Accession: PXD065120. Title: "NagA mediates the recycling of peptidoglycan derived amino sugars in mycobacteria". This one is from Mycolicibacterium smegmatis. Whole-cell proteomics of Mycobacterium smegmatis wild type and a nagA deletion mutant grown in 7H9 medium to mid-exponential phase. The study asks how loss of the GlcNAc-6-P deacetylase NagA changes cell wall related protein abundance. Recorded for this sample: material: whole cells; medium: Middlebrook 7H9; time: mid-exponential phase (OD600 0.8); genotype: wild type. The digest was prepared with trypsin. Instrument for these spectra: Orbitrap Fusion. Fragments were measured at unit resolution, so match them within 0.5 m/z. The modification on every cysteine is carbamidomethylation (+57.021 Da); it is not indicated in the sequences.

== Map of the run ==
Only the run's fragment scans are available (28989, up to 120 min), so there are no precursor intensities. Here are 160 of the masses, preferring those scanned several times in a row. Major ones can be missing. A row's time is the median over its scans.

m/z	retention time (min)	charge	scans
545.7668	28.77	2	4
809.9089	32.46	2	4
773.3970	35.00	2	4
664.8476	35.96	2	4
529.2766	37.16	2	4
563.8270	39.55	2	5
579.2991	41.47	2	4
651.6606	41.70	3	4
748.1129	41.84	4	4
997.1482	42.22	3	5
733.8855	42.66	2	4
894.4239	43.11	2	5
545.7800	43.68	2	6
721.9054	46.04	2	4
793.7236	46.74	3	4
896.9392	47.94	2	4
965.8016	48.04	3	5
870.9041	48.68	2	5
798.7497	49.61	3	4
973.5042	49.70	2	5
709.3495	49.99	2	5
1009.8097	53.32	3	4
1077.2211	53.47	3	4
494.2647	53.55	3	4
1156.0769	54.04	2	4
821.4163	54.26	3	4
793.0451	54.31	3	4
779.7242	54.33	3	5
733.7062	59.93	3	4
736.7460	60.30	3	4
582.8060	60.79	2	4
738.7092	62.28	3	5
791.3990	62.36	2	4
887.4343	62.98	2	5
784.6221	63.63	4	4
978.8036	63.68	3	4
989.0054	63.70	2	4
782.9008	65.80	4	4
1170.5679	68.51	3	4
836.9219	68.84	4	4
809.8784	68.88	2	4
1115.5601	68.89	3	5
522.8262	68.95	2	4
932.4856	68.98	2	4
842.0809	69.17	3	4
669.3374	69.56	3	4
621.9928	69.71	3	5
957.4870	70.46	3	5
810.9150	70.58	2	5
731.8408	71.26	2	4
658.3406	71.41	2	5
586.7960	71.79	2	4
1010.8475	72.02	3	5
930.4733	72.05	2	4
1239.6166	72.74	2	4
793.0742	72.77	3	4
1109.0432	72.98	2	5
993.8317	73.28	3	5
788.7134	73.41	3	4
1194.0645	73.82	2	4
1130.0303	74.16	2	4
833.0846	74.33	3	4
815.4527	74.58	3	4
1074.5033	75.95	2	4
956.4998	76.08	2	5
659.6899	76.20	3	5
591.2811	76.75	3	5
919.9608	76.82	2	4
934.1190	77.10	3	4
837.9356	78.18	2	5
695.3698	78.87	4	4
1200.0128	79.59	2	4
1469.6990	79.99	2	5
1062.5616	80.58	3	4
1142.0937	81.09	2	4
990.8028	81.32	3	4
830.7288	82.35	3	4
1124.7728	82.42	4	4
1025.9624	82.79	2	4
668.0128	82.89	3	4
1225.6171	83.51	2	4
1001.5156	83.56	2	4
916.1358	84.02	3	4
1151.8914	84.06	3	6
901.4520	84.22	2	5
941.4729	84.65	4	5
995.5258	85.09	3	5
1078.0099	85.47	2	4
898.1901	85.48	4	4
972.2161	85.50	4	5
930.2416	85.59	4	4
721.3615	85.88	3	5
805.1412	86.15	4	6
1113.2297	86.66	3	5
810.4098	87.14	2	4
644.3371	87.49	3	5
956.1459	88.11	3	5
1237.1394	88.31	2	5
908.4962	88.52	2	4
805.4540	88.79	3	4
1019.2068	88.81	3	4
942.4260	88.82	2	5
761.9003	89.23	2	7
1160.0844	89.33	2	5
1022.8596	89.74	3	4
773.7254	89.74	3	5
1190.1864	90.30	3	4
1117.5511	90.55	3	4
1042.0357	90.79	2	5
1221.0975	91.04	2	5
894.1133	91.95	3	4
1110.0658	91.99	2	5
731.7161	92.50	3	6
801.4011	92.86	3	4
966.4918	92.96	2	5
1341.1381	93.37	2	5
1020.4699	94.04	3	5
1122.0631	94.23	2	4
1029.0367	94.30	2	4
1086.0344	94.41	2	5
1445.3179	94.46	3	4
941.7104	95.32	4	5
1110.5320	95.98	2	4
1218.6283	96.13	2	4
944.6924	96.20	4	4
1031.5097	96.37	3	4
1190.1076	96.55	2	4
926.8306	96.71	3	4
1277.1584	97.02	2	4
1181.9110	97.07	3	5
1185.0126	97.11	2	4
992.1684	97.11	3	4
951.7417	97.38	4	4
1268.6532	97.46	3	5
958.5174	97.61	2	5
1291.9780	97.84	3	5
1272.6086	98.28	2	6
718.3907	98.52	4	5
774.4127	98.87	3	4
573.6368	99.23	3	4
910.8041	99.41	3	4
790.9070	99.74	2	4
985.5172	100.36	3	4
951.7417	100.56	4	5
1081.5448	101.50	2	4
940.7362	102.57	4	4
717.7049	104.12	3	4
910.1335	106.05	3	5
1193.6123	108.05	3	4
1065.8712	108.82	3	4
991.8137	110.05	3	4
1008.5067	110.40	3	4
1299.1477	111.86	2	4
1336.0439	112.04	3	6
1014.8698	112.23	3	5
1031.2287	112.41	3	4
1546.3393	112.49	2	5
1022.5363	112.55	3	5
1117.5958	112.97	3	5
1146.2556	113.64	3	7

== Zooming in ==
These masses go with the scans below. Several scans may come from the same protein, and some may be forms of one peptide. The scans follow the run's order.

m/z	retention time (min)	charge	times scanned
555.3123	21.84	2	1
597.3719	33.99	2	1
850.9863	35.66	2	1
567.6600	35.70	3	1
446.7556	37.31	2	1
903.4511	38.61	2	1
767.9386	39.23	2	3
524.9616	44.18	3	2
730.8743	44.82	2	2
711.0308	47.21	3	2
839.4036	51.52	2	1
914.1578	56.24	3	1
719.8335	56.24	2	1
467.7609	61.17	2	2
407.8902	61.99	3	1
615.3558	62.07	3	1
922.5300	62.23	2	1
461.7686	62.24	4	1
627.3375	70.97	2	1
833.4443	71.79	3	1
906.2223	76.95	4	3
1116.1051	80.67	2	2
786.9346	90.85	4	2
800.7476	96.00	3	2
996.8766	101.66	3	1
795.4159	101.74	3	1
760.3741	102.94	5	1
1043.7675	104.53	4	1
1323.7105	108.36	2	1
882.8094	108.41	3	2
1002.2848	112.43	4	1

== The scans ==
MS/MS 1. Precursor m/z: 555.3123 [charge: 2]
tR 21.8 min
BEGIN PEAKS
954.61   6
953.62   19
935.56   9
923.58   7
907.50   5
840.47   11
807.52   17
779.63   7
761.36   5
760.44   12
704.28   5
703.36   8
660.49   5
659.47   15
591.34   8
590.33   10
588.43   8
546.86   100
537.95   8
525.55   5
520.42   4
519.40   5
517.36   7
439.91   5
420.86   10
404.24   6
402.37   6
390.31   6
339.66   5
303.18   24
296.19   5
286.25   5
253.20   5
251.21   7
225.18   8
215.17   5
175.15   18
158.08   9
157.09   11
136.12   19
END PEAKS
Ions assigned: y1-H2O at 157.09, y1 at 175.15, y2-NH3 at 215.17, b2-NH3 at 253.20, y3-NH3 at 286.25, y3 at 303.18, b3-NH3 at 390.31, b7²⁺ at 404.24, y8²⁺ at 420.86, y5 at 519.40, b4 at 520.42, y6 at 590.33, y7 at 703.36, y7 M+1 at 704.28, b7 at 807.52, y8 at 840.47, a9 at 907.50, b9 at 935.56, y9 at 953.62, y9 M+1 at 954.61
Ranked matches:
1. RLHLASEAGR	99%

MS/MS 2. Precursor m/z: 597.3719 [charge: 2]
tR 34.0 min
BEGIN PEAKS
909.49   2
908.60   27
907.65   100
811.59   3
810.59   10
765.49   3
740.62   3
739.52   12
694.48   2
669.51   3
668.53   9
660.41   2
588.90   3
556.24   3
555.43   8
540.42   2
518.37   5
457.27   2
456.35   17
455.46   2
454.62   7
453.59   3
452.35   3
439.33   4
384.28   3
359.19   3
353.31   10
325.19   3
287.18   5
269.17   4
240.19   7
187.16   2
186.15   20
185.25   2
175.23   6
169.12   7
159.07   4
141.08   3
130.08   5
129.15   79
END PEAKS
Ions assigned: b2-H2O at 141.08, b2 at 159.07, y1 at 175.23, b3-H2O at 269.17, b3 at 287.18, y3 at 359.19, b4 at 384.28, y4-NH3 at 439.33, y4 at 456.35, y4 M+1 at 457.27, y10²⁺ at 518.37, y5 at 555.43, y5 M+1 at 556.24, y6 at 668.53, y6 M+1 at 669.51, y7 at 739.52, y7 M+1 at 740.62, y8 at 810.59, y8 M+1 at 811.59, y9 at 907.65, y9 M+1 at 908.60
Ranked matches:
1. TGKPAALVPLAR	99%

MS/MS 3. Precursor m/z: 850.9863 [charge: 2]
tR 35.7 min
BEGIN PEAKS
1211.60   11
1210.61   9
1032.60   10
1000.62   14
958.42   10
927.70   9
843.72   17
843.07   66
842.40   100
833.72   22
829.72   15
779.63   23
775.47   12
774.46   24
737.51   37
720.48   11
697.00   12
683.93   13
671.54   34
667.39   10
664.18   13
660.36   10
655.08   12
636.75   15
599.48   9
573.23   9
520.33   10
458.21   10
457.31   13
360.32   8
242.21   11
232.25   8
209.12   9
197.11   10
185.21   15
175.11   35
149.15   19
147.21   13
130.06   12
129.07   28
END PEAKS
Ions assigned: y1 at 175.11, b2 at 242.21, y6 at 660.36, b14²⁺ at 720.48, y8 at 774.46, y8 M+1 at 775.47, p-H2O²⁺ at 842.40, b8 at 927.70, y10 at 1032.60
Ranked matches:
1. KITGLREEGGALTLSR	90%

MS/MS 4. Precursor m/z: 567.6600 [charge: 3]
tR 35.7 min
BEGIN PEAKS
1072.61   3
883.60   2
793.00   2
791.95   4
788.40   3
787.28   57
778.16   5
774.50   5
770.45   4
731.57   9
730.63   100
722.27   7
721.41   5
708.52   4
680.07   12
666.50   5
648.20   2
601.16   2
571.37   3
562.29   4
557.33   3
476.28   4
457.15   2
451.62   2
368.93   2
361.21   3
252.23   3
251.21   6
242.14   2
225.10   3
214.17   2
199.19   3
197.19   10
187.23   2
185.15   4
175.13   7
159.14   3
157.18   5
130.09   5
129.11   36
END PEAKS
The same neutral mass as scan 3, in a different charge state and at about the same time. Shared peaks include scan 3's b2, y1 and y8.
Ions assigned: y1-H2O at 157.18, y1 at 175.13, a2 at 214.17, b2-NH3 at 225.10, b2 at 242.14, y4 at 476.28, y5-H2O at 571.37, y13²⁺ at 680.07, y14²⁺ at 730.63, y8 at 774.50, y15²⁺ at 787.28
Ranked matches:
1. KITGLREEGGALTLSR	90%

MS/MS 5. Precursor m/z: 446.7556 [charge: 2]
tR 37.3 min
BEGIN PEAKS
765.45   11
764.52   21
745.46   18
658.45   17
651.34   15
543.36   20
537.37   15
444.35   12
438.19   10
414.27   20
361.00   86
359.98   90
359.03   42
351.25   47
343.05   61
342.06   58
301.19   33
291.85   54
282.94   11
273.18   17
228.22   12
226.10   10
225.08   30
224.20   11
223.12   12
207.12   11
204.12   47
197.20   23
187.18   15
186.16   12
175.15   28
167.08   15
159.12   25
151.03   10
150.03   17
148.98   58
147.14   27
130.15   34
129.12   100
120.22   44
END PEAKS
Ions assigned: imm F at 120.22, y1-H2O at 129.12, y1 at 147.14, imm W at 159.12, y2-H2O at 186.16, y2-NH3 at 187.18, y2 at 204.12, y3 at 351.25, y4 at 537.37, y5 at 651.34, y6 at 764.52, y6 M+1 at 765.45
Ranked matches:
1. KLNWFGK	99%

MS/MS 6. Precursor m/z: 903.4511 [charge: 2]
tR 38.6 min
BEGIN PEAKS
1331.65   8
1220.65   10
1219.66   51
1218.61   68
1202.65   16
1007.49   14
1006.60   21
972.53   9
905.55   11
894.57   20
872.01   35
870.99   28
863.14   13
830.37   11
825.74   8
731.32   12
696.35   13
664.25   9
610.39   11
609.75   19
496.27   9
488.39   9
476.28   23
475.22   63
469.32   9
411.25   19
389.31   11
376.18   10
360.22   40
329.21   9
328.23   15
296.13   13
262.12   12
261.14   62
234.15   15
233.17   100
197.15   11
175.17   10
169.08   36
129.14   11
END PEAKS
Ions assigned: y1-H2O at 129.14, a2 at 233.17, b2 at 261.14, b3 at 360.22, y3 at 389.31, b4 at 475.22, b4 M+1 at 476.28, y4 at 488.39, y11²⁺ at 609.75, b15²⁺ or y15²⁺ at 830.37, p-H2O²⁺ at 894.57, y8 at 905.55, y9 at 1006.60, y9 M+1 at 1007.49, y11 at 1218.61, y11 M+1 at 1219.66, y12 at 1331.65
Ranked matches:
1. M[+15.9949]IVDLPDTSTNDVNKK	99%

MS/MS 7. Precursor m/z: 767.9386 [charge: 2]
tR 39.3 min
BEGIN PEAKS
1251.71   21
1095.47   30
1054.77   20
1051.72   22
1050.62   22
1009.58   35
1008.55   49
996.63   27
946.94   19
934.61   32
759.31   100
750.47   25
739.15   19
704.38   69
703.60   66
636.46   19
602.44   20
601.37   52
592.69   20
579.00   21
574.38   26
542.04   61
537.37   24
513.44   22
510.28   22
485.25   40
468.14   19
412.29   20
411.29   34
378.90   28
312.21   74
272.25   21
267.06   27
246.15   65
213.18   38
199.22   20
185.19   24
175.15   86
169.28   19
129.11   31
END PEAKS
Ions assigned: y1 at 175.15, a2 at 185.19, b2 at 213.18, y2 at 272.25, b3 at 312.21, y7²⁺ at 378.90, b4 at 411.29, y5 at 485.25, b5 at 510.28, y10²⁺ at 513.44, a7 at 636.46, p-H2O²⁺ at 759.31, b10 at 1050.62
Ranked matches:
1. VIVVVPGDRDAAAPR	99%

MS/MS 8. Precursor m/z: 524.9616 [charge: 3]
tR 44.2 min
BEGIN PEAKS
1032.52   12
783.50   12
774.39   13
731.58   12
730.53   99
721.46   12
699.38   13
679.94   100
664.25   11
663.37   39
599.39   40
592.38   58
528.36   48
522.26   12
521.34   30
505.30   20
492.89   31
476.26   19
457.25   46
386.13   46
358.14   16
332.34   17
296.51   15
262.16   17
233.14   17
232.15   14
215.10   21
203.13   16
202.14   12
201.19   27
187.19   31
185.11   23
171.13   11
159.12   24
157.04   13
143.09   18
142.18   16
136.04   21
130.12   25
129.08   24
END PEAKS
Against scan 4, the neutral mass is about 128.10 Da lighter. Shared peaks include scan 4's y4, y8, y13²⁺ and y14²⁺.
Ions assigned: y1-H2O at 157.04, a2 at 187.19, b2 at 215.10, y2 at 262.16, y3-NH3 at 358.14, b9²⁺ at 457.25, y4 at 476.26, b10²⁺ at 492.89, y13²⁺ at 679.94, y14-H2O²⁺ at 721.46, y14²⁺ at 730.53, y8 at 774.39, y10 at 1032.52
Ranked matches:
1. ITGLREEGGALTLSR	99%

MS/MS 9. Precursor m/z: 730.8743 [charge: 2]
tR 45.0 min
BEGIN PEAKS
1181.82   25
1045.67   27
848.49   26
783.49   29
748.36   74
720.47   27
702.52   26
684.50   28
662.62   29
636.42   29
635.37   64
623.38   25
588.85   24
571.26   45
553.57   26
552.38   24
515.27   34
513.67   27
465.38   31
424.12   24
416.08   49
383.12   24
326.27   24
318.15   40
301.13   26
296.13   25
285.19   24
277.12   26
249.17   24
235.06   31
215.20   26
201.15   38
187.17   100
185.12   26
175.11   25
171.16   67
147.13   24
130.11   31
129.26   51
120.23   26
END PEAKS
Ions assigned: y1-H2O at 129.26, y1 at 147.13, a2 at 171.16, b3-H2O at 296.13, y3-NH3 at 301.13, y3 at 318.15, y8²⁺ at 424.12, y4 at 465.38, a5 at 515.27, y6 at 635.37, y6 M+1 at 636.42, y7 at 748.36
Ranked matches:
1. VVDDNAVIGIM[+15.9949]NGK	90%

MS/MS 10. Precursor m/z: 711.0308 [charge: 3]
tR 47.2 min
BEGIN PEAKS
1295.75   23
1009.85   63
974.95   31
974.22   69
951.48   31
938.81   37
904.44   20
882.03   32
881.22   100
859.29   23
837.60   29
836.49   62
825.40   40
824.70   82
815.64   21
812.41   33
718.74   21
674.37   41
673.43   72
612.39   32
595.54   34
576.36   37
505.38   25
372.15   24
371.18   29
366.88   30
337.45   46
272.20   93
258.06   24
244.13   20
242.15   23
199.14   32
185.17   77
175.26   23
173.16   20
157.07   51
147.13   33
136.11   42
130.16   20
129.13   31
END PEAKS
Ions assigned: imm Y at 136.11, y1-H2O or a2 at 157.07, y1 at 175.26, b2 at 185.17, y7²⁺ at 337.45, b4 at 371.18, y5 at 505.38, y6 at 576.36, y7 at 673.43, y7 M+1 at 674.37, y14²⁺ at 718.74, y16-H2O²⁺ at 815.64, y16²⁺ at 824.70, y8 at 836.49, y8 M+1 at 837.60, y17²⁺ at 881.22, y18²⁺ at 938.81, y9 at 951.48, y19²⁺ at 974.22, y20²⁺ at 1009.85, b13 at 1295.75
Ranked matches:
1. IAADLPDRTAGVDYPAGTTAR	99%

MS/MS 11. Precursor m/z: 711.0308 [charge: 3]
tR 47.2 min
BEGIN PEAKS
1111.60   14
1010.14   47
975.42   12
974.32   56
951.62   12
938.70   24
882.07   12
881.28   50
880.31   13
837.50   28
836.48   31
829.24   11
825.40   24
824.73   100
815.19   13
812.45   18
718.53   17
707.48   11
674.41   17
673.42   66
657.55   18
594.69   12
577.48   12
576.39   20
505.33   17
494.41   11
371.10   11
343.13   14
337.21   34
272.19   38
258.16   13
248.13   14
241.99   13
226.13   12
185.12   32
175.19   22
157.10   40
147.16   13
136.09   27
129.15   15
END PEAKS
Same precursor as scan 10 and at about the same time. Recurring here: scan 10's y7²⁺, y8, y9, y14²⁺, y16²⁺, y17²⁺, y18²⁺ and y19²⁺.
Ions assigned: imm Y at 136.09, a2 or y1-H2O at 157.10, y1 at 175.19, b2 at 185.12, y7²⁺ at 337.21, b4 at 371.10, y5 at 505.33, y6 at 576.39, y7 at 673.42, y7 M+1 at 674.41, y14²⁺ at 718.53, y16²⁺ at 824.73, y8 at 836.48, y17²⁺ at 881.28, y18²⁺ at 938.70, y9 at 951.62, y19²⁺ at 974.32
Ranked matches:
1. IAADLPDRTAGVDYPAGTTAR	99%

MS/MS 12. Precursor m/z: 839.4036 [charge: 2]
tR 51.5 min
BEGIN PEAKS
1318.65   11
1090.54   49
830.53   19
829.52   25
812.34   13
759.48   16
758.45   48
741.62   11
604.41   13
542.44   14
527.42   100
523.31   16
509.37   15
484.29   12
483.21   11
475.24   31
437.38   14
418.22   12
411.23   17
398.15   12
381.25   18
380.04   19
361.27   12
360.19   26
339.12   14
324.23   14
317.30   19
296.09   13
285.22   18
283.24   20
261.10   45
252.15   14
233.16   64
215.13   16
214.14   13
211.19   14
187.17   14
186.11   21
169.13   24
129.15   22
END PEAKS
Ions assigned: y1-H2O at 129.15, a2 at 233.16, y2 or b2 at 261.10, b3 or y3 at 360.19, y4 or b4 at 475.24, y10 at 1090.54, y12 or b12 at 1318.65
Ranked matches:
1. M[+15.9949]IVDLPDTSTNDVNK	90%

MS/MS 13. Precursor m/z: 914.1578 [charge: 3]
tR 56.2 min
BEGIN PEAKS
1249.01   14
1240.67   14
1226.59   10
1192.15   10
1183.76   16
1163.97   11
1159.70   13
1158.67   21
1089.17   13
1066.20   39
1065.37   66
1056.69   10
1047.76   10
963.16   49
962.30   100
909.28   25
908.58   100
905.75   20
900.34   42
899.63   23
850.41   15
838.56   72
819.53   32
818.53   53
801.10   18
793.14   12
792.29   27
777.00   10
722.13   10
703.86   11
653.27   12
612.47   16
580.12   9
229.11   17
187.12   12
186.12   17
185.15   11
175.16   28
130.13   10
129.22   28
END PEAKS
Ions assigned: y1 at 175.16, b2 at 229.11, y11²⁺ at 580.12, b5 at 612.47, b14²⁺ at 792.29, y8 at 818.53, y8 M+1 at 819.53, y23³⁺ at 838.56, y17-H2O²⁺ at 899.63, b17²⁺ at 962.30, y20²⁺ at 1065.37, y11 at 1158.67, y11 M+1 at 1159.70, b22²⁺ at 1183.76, b11 at 1226.59
Ranked matches:
1. VELNRPSETVTLSRPQDGITATLSR	90%

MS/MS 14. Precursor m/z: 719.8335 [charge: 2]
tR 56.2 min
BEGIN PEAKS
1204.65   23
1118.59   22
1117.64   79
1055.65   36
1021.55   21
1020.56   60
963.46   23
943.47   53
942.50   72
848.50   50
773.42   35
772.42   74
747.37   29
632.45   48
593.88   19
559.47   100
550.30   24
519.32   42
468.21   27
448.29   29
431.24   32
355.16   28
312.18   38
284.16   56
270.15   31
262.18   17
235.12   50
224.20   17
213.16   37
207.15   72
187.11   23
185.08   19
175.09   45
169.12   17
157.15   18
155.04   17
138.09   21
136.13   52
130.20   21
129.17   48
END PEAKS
Ions assigned: imm Y at 136.13, y1-H2O at 157.15, y1 at 175.09, a2 at 207.15, b2 at 235.12, y2 at 262.18, y3-NH3 at 431.24, y3 at 448.29, y4 at 519.32, y10-H2O²⁺ at 550.30, y10²⁺ at 559.47, y11-H2O²⁺ at 593.88, y5 at 632.45, y6 at 747.37, y7 at 848.50, y8 at 963.46, y9 at 1020.56, y9 M+1 at 1021.55, y10 at 1117.64, y10 M+1 at 1118.59, y11 at 1204.65
Ranked matches:
1. AYSPGDTDLAWSR	99%

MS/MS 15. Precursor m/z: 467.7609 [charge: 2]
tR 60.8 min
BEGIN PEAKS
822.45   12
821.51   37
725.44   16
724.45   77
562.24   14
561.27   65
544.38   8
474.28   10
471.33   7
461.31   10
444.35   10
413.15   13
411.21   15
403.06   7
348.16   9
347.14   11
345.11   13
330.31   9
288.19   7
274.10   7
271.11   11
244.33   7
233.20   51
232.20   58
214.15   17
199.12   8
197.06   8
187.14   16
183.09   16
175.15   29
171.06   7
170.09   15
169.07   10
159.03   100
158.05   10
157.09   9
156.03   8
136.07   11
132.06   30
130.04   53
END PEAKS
Ions assigned: imm Y at 136.07, y1-H2O at 157.09, y1-NH3 at 158.05, imm W at 159.03, y1 at 175.15, a2 at 183.09, y2 at 288.19, y6²⁺ at 411.21, b4 at 461.31, y3 at 474.28, y4-NH3 at 544.38, y4 at 561.27, y4 M+1 at 562.24, y5 at 724.45, y5 M+1 at 725.44, y6 at 821.51, y6 M+1 at 822.45
Ranked matches:
1. IPYSWLR	99%

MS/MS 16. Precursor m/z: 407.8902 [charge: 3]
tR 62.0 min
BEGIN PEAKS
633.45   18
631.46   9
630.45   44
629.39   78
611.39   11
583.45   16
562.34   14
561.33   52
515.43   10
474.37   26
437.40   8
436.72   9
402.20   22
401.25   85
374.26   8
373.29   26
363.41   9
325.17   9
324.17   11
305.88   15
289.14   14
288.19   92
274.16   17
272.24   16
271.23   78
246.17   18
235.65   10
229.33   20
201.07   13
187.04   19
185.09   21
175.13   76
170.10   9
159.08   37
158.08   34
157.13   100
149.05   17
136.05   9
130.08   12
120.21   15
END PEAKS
Relative to scan 15, the neutral mass is about 287.14 Da heavier. The peaks in common include that scan's y1, y3 and y4.
Ions assigned: imm Y at 136.05, y1-H2O at 157.13, imm W at 159.08, y1 at 175.13, y2-NH3 or b2-NH3 at 271.23, y2 or b2 at 288.19, a3 at 373.29, b3 at 401.25, b3 M+1 at 402.20, y3 at 474.37, b8-H2O²⁺ at 515.43, y4 at 561.33, y4 M+1 at 562.34
Ranked matches:
1. MRIPYSWLR	99%

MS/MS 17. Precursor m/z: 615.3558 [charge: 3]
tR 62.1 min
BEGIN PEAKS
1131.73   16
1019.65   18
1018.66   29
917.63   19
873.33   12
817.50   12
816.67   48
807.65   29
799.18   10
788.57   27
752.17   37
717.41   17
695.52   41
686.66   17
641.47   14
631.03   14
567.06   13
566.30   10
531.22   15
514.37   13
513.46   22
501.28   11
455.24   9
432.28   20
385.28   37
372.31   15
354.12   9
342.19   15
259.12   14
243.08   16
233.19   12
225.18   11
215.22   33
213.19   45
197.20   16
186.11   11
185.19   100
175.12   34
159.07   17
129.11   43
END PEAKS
Ions assigned: y1 at 175.12, a2 at 185.19, b2 at 213.19, b3 at 342.19, y3 at 385.28, b4 at 455.24, y4 at 513.46, y9²⁺ or b5-H2O at 566.30, y10²⁺ at 631.03, y5 at 641.47, y11-H2O²⁺ at 686.66, y11²⁺ at 695.52, y12²⁺ at 752.17, y6 at 788.57, y13-H2O²⁺ at 807.65, y13²⁺ at 816.67, y14²⁺ at 873.33, y7 at 917.63, y8 at 1018.66, y8 M+1 at 1019.65, y9 at 1131.73
Ranked matches:
1. VIEIEELTEFKKPIR	99%

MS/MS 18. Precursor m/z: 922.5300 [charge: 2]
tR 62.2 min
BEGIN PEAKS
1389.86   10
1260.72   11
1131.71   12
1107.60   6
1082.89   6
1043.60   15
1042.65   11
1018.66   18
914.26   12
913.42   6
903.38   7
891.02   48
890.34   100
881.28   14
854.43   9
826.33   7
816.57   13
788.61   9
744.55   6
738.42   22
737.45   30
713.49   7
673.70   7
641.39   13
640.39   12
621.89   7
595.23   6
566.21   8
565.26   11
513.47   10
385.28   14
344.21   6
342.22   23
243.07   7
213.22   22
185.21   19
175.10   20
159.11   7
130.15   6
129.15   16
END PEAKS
Same neutral mass as scan 17, in a different charge state and at about the same time. Shared peaks include that scan's y1, y3, y4, y5, y6, y8, y9 and y13²⁺.
Ions assigned: y1 at 175.10, a2 at 185.21, b2 at 213.22, b3 at 342.22, y3 at 385.28, y4 at 513.47, y10-H2O²⁺ at 621.89, y5 at 641.39, b6 at 713.49, y6 at 788.61, y13²⁺ at 816.57, b7 at 826.33, p-H2O²⁺ at 913.42, y8 at 1018.66, y9 at 1131.71, y10 at 1260.72, y11 at 1389.86
Ranked matches:
1. VIEIEELTEFKKPIR	99%

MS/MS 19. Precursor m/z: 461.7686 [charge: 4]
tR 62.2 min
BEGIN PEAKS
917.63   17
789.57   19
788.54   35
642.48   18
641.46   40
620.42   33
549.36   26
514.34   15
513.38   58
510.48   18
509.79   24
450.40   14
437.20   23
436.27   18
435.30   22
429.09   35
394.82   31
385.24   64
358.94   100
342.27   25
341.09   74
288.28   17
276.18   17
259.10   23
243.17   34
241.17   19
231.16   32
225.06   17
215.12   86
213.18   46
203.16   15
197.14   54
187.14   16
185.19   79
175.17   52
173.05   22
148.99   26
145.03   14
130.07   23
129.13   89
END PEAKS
Same neutral mass as scan 18, in a different charge state and at about the same time. Shared peaks include scan 18's b2, y1, y3, y4, y5 and y6.
Ions assigned: y1 at 175.17, a2 at 185.19, b2 at 213.18, y2 at 288.28, y3 at 385.24, y6²⁺ at 394.82, b4-H2O at 437.20, y7-H2O²⁺ at 450.40, y8²⁺ at 509.79, y4 at 513.38, y4 M+1 at 514.34, y5 at 641.46, y5 M+1 at 642.48, y6 at 788.54, y6 M+1 at 789.57, y7 at 917.63
Ranked matches:
1. VIEIEELTEFKKPIR	99%

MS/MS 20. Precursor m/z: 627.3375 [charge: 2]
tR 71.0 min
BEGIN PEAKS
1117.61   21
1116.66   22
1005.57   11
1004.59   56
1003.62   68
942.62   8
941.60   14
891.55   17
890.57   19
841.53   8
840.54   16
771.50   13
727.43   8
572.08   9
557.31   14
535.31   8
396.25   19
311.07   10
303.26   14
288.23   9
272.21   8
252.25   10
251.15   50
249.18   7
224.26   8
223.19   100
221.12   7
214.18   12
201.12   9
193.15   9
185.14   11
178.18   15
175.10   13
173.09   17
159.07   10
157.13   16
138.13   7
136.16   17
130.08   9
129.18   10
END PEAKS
Ions assigned: imm Y at 136.16, a2 at 223.19, b2 at 251.15, y2 at 288.23, b3-H2O at 396.25, y6 at 840.54, y6 M+1 at 841.53, y7 at 1003.62, y7 M+1 at 1004.59, y8 at 1116.66
Ranked matches:
1. HLYFYLERI	99%

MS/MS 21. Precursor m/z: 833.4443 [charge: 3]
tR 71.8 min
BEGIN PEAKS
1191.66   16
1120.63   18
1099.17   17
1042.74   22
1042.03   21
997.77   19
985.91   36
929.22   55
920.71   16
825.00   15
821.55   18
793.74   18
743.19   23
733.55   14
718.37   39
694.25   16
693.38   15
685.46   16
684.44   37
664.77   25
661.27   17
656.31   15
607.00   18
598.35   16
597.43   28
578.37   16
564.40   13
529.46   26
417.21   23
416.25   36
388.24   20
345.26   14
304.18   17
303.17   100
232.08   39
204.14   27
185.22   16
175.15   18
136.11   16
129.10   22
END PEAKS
Ions assigned: y1 at 175.15, a2 at 204.14, b2 at 232.08, b3 at 303.17, y2 at 304.18, a4 at 388.24, b4 at 416.25, b5 at 529.46, y12²⁺ at 664.77, y6 at 684.44, y6 M+1 at 685.46, y13²⁺ at 693.38, b15²⁺ at 718.37, y14²⁺ at 743.19, y7 at 821.55, y18²⁺ at 929.22, y19²⁺ at 985.91, y20²⁺ or b21²⁺ at 1042.03, y10 at 1120.63, y11 at 1191.66
Ranked matches:
1. CAAILIGDTVVGHAGELHPAVIER	99%

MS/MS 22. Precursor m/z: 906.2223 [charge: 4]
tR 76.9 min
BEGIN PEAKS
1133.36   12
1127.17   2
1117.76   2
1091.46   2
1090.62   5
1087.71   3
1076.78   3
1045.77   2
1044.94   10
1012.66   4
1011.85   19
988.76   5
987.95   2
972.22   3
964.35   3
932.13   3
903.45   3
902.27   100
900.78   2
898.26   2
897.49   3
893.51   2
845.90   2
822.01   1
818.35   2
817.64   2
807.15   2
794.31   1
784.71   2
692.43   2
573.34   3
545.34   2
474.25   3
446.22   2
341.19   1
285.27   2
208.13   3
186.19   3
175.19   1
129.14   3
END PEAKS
Ions assigned: b2-H2O at 208.13, b5-NH3 at 573.34, y6 at 692.43, y26³⁺ at 893.51, y29³⁺ at 987.95, y30³⁺ at 1011.85, y31³⁺ at 1044.94, y21²⁺ at 1076.78, y33³⁺ at 1133.36
Ranked matches:
1. QPQHVAAVLAGLREPAGPWGPGRPTEAADAFEAVR	90%

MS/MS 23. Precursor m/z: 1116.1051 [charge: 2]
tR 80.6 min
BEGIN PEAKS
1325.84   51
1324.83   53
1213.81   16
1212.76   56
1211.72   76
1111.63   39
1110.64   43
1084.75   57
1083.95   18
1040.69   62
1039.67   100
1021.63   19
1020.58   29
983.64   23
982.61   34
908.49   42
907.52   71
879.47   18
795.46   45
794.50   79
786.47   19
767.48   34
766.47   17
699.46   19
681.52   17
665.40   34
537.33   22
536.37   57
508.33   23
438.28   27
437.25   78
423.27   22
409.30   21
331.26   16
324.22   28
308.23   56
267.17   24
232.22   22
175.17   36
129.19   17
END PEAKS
Ions assigned: y1 at 175.17, y2 at 232.22, b3 at 308.23, y3 at 331.26, a4 at 409.30, b4 at 437.25, b4 M+1 at 438.28, a5 at 508.33, b5 at 536.37, b5 M+1 at 537.33, b6 at 665.40, y7-H2O at 681.52, y7 at 699.46, a7 at 766.47, y8 at 786.47, b7 at 794.50, b7 M+1 at 795.46, a8 at 879.47, b8 at 907.52, b8 M+1 at 908.49, y10 at 982.61, y10 M+1 at 983.64, b9 at 1020.58, y11 at 1039.67, y11 M+1 at 1040.69, y12 at 1110.64, y13 at 1211.72, y13 M+1 at 1212.76, y14 at 1324.83, y14 M+1 at 1325.84
Ranked matches:
1. IGHEVEEIITAGPVSGPLTVGR	99%

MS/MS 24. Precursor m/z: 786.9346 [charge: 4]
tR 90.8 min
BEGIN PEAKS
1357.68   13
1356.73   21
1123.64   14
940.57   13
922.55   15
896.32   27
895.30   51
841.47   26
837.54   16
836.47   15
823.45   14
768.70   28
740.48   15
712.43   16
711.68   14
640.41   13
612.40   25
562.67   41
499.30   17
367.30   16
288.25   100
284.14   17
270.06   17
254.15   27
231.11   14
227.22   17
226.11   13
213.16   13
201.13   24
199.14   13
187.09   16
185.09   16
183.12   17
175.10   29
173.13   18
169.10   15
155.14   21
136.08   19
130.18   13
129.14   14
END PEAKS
Ions assigned: a1 at 129.14, y1 at 175.10, b2 or y2-H2O at 270.06, y2 at 288.25, b4 at 499.30, y9²⁺ at 562.67, b5 at 612.40, b7 at 740.48, b8-H2O at 823.45, y15-H2O²⁺ at 837.54, b8 at 841.47, y16²⁺ at 895.30, b9-H2O at 922.55, b9 at 940.57, y9 at 1123.64, b13 at 1356.73, b13 M+1 at 1357.68
Ranked matches:
1. RLTQIGATVTEADPGVLTVVPPSWRPDLR	90%

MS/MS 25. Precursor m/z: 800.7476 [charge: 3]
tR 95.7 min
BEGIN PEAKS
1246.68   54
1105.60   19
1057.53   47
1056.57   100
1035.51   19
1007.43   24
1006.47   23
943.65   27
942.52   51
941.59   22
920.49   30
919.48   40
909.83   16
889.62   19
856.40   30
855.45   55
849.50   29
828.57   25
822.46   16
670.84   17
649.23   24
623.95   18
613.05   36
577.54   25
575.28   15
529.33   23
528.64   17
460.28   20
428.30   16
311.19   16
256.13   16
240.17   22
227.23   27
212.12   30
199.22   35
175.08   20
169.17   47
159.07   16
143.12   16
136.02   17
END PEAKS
Ions assigned: imm W at 159.07, y1 at 175.08, y6²⁺ at 460.28, b10²⁺ at 528.64, b11²⁺ at 577.54, b12²⁺ at 613.05, y5 at 822.46, b8 at 828.57, y6 at 919.48, y6 M+1 at 920.49, b9 at 941.59, y7 at 1006.47, b10 at 1056.57, b10 M+1 at 1057.53, y8 at 1105.60
Ranked matches:
1. FGLRPVTGIDPAAVSPWWM[+15.9949]QR	99%

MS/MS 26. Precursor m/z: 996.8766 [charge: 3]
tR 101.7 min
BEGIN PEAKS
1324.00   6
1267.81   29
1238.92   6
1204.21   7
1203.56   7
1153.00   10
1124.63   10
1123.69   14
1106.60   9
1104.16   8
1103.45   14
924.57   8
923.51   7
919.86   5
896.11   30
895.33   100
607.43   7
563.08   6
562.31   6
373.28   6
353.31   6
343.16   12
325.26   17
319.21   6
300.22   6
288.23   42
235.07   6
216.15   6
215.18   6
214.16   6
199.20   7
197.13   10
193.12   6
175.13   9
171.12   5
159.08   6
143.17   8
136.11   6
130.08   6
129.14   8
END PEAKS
Relative to scan 24, the neutral mass is about 156.10 Da lighter. Shared peaks include scan 24's y1, y2, y9, y9²⁺ and y16²⁺. Moved by the same mass: scan 24's b4 to 343.16 (b3 here).
Ions assigned: imm W at 159.08, y1 at 175.13, b2-H2O at 197.13, y2 at 288.23, b3-H2O at 325.26, b3 at 343.16, y9²⁺ at 562.31, y16²⁺ at 895.33, b19-H2O²⁺ at 924.57, y20²⁺ at 1103.45, y9-NH3 at 1106.60, y9 at 1123.69, y9 M+1 at 1124.63, y21²⁺ at 1153.00, y23²⁺ at 1238.92, y25²⁺ at 1324.00
Ranked matches:
1. LTQIGATVTEADPGVLTVVPPSWRPDLR	90%

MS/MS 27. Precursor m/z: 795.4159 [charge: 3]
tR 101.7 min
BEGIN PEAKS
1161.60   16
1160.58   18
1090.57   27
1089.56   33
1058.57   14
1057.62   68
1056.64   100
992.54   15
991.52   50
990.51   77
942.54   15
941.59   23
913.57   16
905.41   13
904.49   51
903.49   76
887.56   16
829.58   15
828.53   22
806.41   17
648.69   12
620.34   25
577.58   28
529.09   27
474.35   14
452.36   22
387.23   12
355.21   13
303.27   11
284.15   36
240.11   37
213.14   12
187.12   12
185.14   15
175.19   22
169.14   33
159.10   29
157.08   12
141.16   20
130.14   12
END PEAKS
Against scan 25, the neutral mass is about 16.00 Da lighter. The peaks in common include that scan's b8, b9, b10, b10²⁺, b11²⁺ and y1. Moved by the same mass, divided by the ion's charge: that scan's y5 to 806.41, y6 to 903.49, y6²⁺ to 452.36, y7 to 990.51, y8 to 1089.56.
Ions assigned: y1-H2O at 157.08, imm W at 159.10, y1 at 175.19, b2-H2O at 187.12, y2 at 303.27, y6²⁺ at 452.36, b4 at 474.35, b10²⁺ at 529.09, b11²⁺ at 577.58, y4 at 620.34, b13²⁺ at 648.69, y5 at 806.41, b8 at 828.53, b8 M+1 at 829.58, y6 at 903.49, y6 M+1 at 904.49, a9 at 913.57, b9 at 941.59, b9 M+1 at 942.54, y7 at 990.51, y7 M+1 at 991.52, b10 at 1056.64, b10 M+1 at 1057.62, y8 at 1089.56, y9 at 1160.58, y9 M+1 at 1161.60
Ranked matches:
1. FGLRPVTGIDPAAVSPWWMQR	99%

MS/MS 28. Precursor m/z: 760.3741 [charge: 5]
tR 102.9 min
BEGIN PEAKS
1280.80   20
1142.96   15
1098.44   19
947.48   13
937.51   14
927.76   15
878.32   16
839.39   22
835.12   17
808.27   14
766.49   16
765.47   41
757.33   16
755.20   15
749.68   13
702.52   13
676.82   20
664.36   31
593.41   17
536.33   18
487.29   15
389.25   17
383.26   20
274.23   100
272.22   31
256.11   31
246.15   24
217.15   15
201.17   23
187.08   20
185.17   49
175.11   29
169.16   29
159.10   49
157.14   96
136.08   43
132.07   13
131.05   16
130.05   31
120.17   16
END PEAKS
Ions assigned: imm F at 120.17, imm Y at 136.08, a2 or y1-H2O at 157.14, y1 at 175.11, b2 at 185.17, b3 at 272.22, y2 at 274.23, y7²⁺ at 383.26, y3 at 389.25, y4 at 536.33, y6 at 664.36, y7 at 765.47, y7 M+1 at 766.49, y17²⁺ at 927.76, y20²⁺ at 1098.44, y12 at 1280.80
Ranked matches:
1. AISPAVDVTNYVMLEFGHPMHAHDSSLITGAFDVR	90%

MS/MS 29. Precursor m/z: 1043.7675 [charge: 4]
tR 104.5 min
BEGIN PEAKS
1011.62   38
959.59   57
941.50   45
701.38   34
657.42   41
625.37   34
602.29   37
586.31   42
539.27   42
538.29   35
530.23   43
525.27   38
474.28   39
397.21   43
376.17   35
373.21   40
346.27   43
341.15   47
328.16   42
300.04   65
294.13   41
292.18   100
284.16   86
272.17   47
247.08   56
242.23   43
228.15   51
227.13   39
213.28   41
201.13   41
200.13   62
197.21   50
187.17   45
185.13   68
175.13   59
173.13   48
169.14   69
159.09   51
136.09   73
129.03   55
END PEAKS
Against scan 28, this peptide measures about 374.21 Da heavier. Shared peaks include scan 28's b2, b3 and y1.
Ions assigned: imm Y at 136.09, y1 at 175.13, b2 at 185.13, y2-H2O at 228.15, b3 at 272.17, b6 at 539.27
Ranked matches:
1. AISPAVDVTNYVMLEFGHPMHAHDSSLITGAFDVRFAR	60%

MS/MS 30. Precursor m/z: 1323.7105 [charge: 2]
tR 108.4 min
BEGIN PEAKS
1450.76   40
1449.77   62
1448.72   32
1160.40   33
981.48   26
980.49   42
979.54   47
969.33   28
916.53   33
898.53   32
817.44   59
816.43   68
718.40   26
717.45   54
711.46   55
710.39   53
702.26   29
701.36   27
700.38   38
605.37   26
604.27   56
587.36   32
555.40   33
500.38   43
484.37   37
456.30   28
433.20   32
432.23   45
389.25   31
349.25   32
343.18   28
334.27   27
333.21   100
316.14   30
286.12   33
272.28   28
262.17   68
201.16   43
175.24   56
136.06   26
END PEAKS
Ions assigned: y1 at 175.24, y2 or b2 at 262.17, b3-NH3 at 316.14, b3 at 333.21, y3 at 349.25, b4 at 432.23, b6-NH3 at 587.36, b6 at 604.27, b6 M+1 at 605.37, b7-NH3 at 700.38, y6 at 710.39, b7 at 717.45, b7 M+1 at 718.40, b8 at 816.43, b9-NH3 at 898.53, y9 at 979.54, y14 at 1448.72
Ranked matches:
1. NFAVGDLVVVALPGTTLPGDFTISSR	90%

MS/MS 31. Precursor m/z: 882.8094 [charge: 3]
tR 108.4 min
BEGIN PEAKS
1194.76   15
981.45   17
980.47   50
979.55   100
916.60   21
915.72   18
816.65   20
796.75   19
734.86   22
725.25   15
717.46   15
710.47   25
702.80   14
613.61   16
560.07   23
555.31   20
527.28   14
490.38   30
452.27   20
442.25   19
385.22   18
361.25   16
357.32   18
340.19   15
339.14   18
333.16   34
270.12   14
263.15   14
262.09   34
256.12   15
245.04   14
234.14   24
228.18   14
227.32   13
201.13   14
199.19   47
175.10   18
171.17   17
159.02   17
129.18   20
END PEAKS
The same neutral mass as scan 30, in a different charge state and at about the same time. The peaks in common include that scan's b3, b7, y1, y6 and y9.
Ions assigned: y1 at 175.10, a2 at 234.14, y2 or b2 at 262.09, b3 at 333.16, y9²⁺ at 490.38, y6 at 710.47, b7 at 717.46, y14²⁺ at 725.25, y9 at 979.55, y9 M+1 at 980.47
Ranked matches:
1. NFAVGDLVVVALPGTTLPGDFTISSR	90%

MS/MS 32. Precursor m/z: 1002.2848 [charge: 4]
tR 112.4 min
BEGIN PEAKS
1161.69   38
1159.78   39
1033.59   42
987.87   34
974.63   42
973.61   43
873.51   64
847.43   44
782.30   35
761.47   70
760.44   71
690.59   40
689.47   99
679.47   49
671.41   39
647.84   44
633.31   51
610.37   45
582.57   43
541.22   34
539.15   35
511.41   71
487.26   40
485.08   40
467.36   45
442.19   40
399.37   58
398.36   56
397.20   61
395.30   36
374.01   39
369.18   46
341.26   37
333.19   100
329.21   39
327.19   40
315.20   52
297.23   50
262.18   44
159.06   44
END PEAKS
Ions assigned: imm W at 159.06, y2 at 262.18, y3 at 333.19, b4 at 369.18, b6 at 511.41, b7 at 610.37, y19³⁺ or y6-H2O at 671.41, y6 at 689.47, y6 M+1 at 690.59, y7 at 760.44, y8 at 873.51
Ranked matches:
1. ALLAAAVDQEPFEPVSSAVVSGLKDEPALDILAGWLASR	90%

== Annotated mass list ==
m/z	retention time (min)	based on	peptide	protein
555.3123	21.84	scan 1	RLHLASEAGR	pheT
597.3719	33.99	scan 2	TGKPAALVPLAR	opcA
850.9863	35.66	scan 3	KITGLREEGGALTLSR	opcA
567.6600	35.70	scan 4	KITGLREEGGALTLSR	opcA
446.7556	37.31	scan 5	KLNWFGK	DUF4334 domain-containing protein (A0R5X9)
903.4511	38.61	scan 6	M[+15.9949]IVDLPDTSTNDVNKK	opcA
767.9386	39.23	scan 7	VIVVVPGDRDAAAPR	opcA
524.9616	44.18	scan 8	ITGLREEGGALTLSR	opcA
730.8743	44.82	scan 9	VVDDNAVIGIM[+15.9949]NGK	DUF4334 domain-containing protein (A0R5X9)
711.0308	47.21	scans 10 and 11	IAADLPDRTAGVDYPAGTTAR	pheT
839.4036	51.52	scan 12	M[+15.9949]IVDLPDTSTNDVNK	opcA
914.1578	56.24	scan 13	VELNRPSETVTLSRPQDGITATLSR	opcA
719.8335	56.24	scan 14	AYSPGDTDLAWSR	opcA
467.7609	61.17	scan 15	IPYSWLR	pheT
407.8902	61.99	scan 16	MRIPYSWLR	pheT
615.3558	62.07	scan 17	VIEIEELTEFKKPIR	pheT
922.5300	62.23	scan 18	VIEIEELTEFKKPIR	pheT
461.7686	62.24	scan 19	VIEIEELTEFKKPIR	pheT
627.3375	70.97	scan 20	HLYFYLERI	DUF4334 domain-containing protein (A0R5X9)
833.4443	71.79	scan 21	CAAILIGDTVVGHAGELHPAVIER	pheT
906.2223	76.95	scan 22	QPQHVAAVLAGLREPAGPWGPGRPTEAADAFEAVR	pheT
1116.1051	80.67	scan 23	IGHEVEEIITAGPVSGPLTVGR	pheT
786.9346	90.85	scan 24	RLTQIGATVTEADPGVLTVVPPSWRPDLR	pheT
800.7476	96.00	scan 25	FGLRPVTGIDPAAVSPWWM[+15.9949]QR	pheT
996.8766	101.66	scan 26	LTQIGATVTEADPGVLTVVPPSWRPDLR	pheT
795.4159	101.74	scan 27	FGLRPVTGIDPAAVSPWWMQR	pheT
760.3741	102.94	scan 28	AISPAVDVTNYVMLEFGHPMHAHDSSLITGAFDVR	pheT
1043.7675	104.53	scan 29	AISPAVDVTNYVMLEFGHPMHAHDSSLITGAFDVRFAR (uncertain)	pheT, if the peptide is right
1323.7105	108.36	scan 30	NFAVGDLVVVALPGTTLPGDFTISSR	pheT
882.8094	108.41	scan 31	NFAVGDLVVVALPGTTLPGDFTISSR	pheT
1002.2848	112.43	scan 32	ALLAAAVDQEPFEPVSSAVVSGLKDEPALDILAGWLASR	opcA

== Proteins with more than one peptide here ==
- Scans 1, 10, 11, 15, 16, 17, 18, 19, 21, 22, 23, 24, 25, 26, 27, 28, 30 and 31: 13 peptides of Phenylalanine--tRNA ligase beta subunit (pheT, I7G3K9). These scans cover residues 1-9, 33-69, 93-118, 227-247, 256-290, 360-369, 421-470, 627-661 and 686-709 of its 832 residues. Scan 29 may belong here too.
- Scans 2, 3, 4, 6, 7, 8, 12, 13, 14 and 32: 9 peptides of Oxppcycle protein OpcA (opcA, I7G8F6). These scans cover residues 1-31, 63-77, 164-176, 182-220 and 234-270 of its 303 residues.
- Scans 5, 9 and 20: 3 peptides of DUF4334 domain-containing protein (MSMEG_6352, A0R5X9). These scans cover residues 59-65, 124-137 and 149-157 of its 157 residues.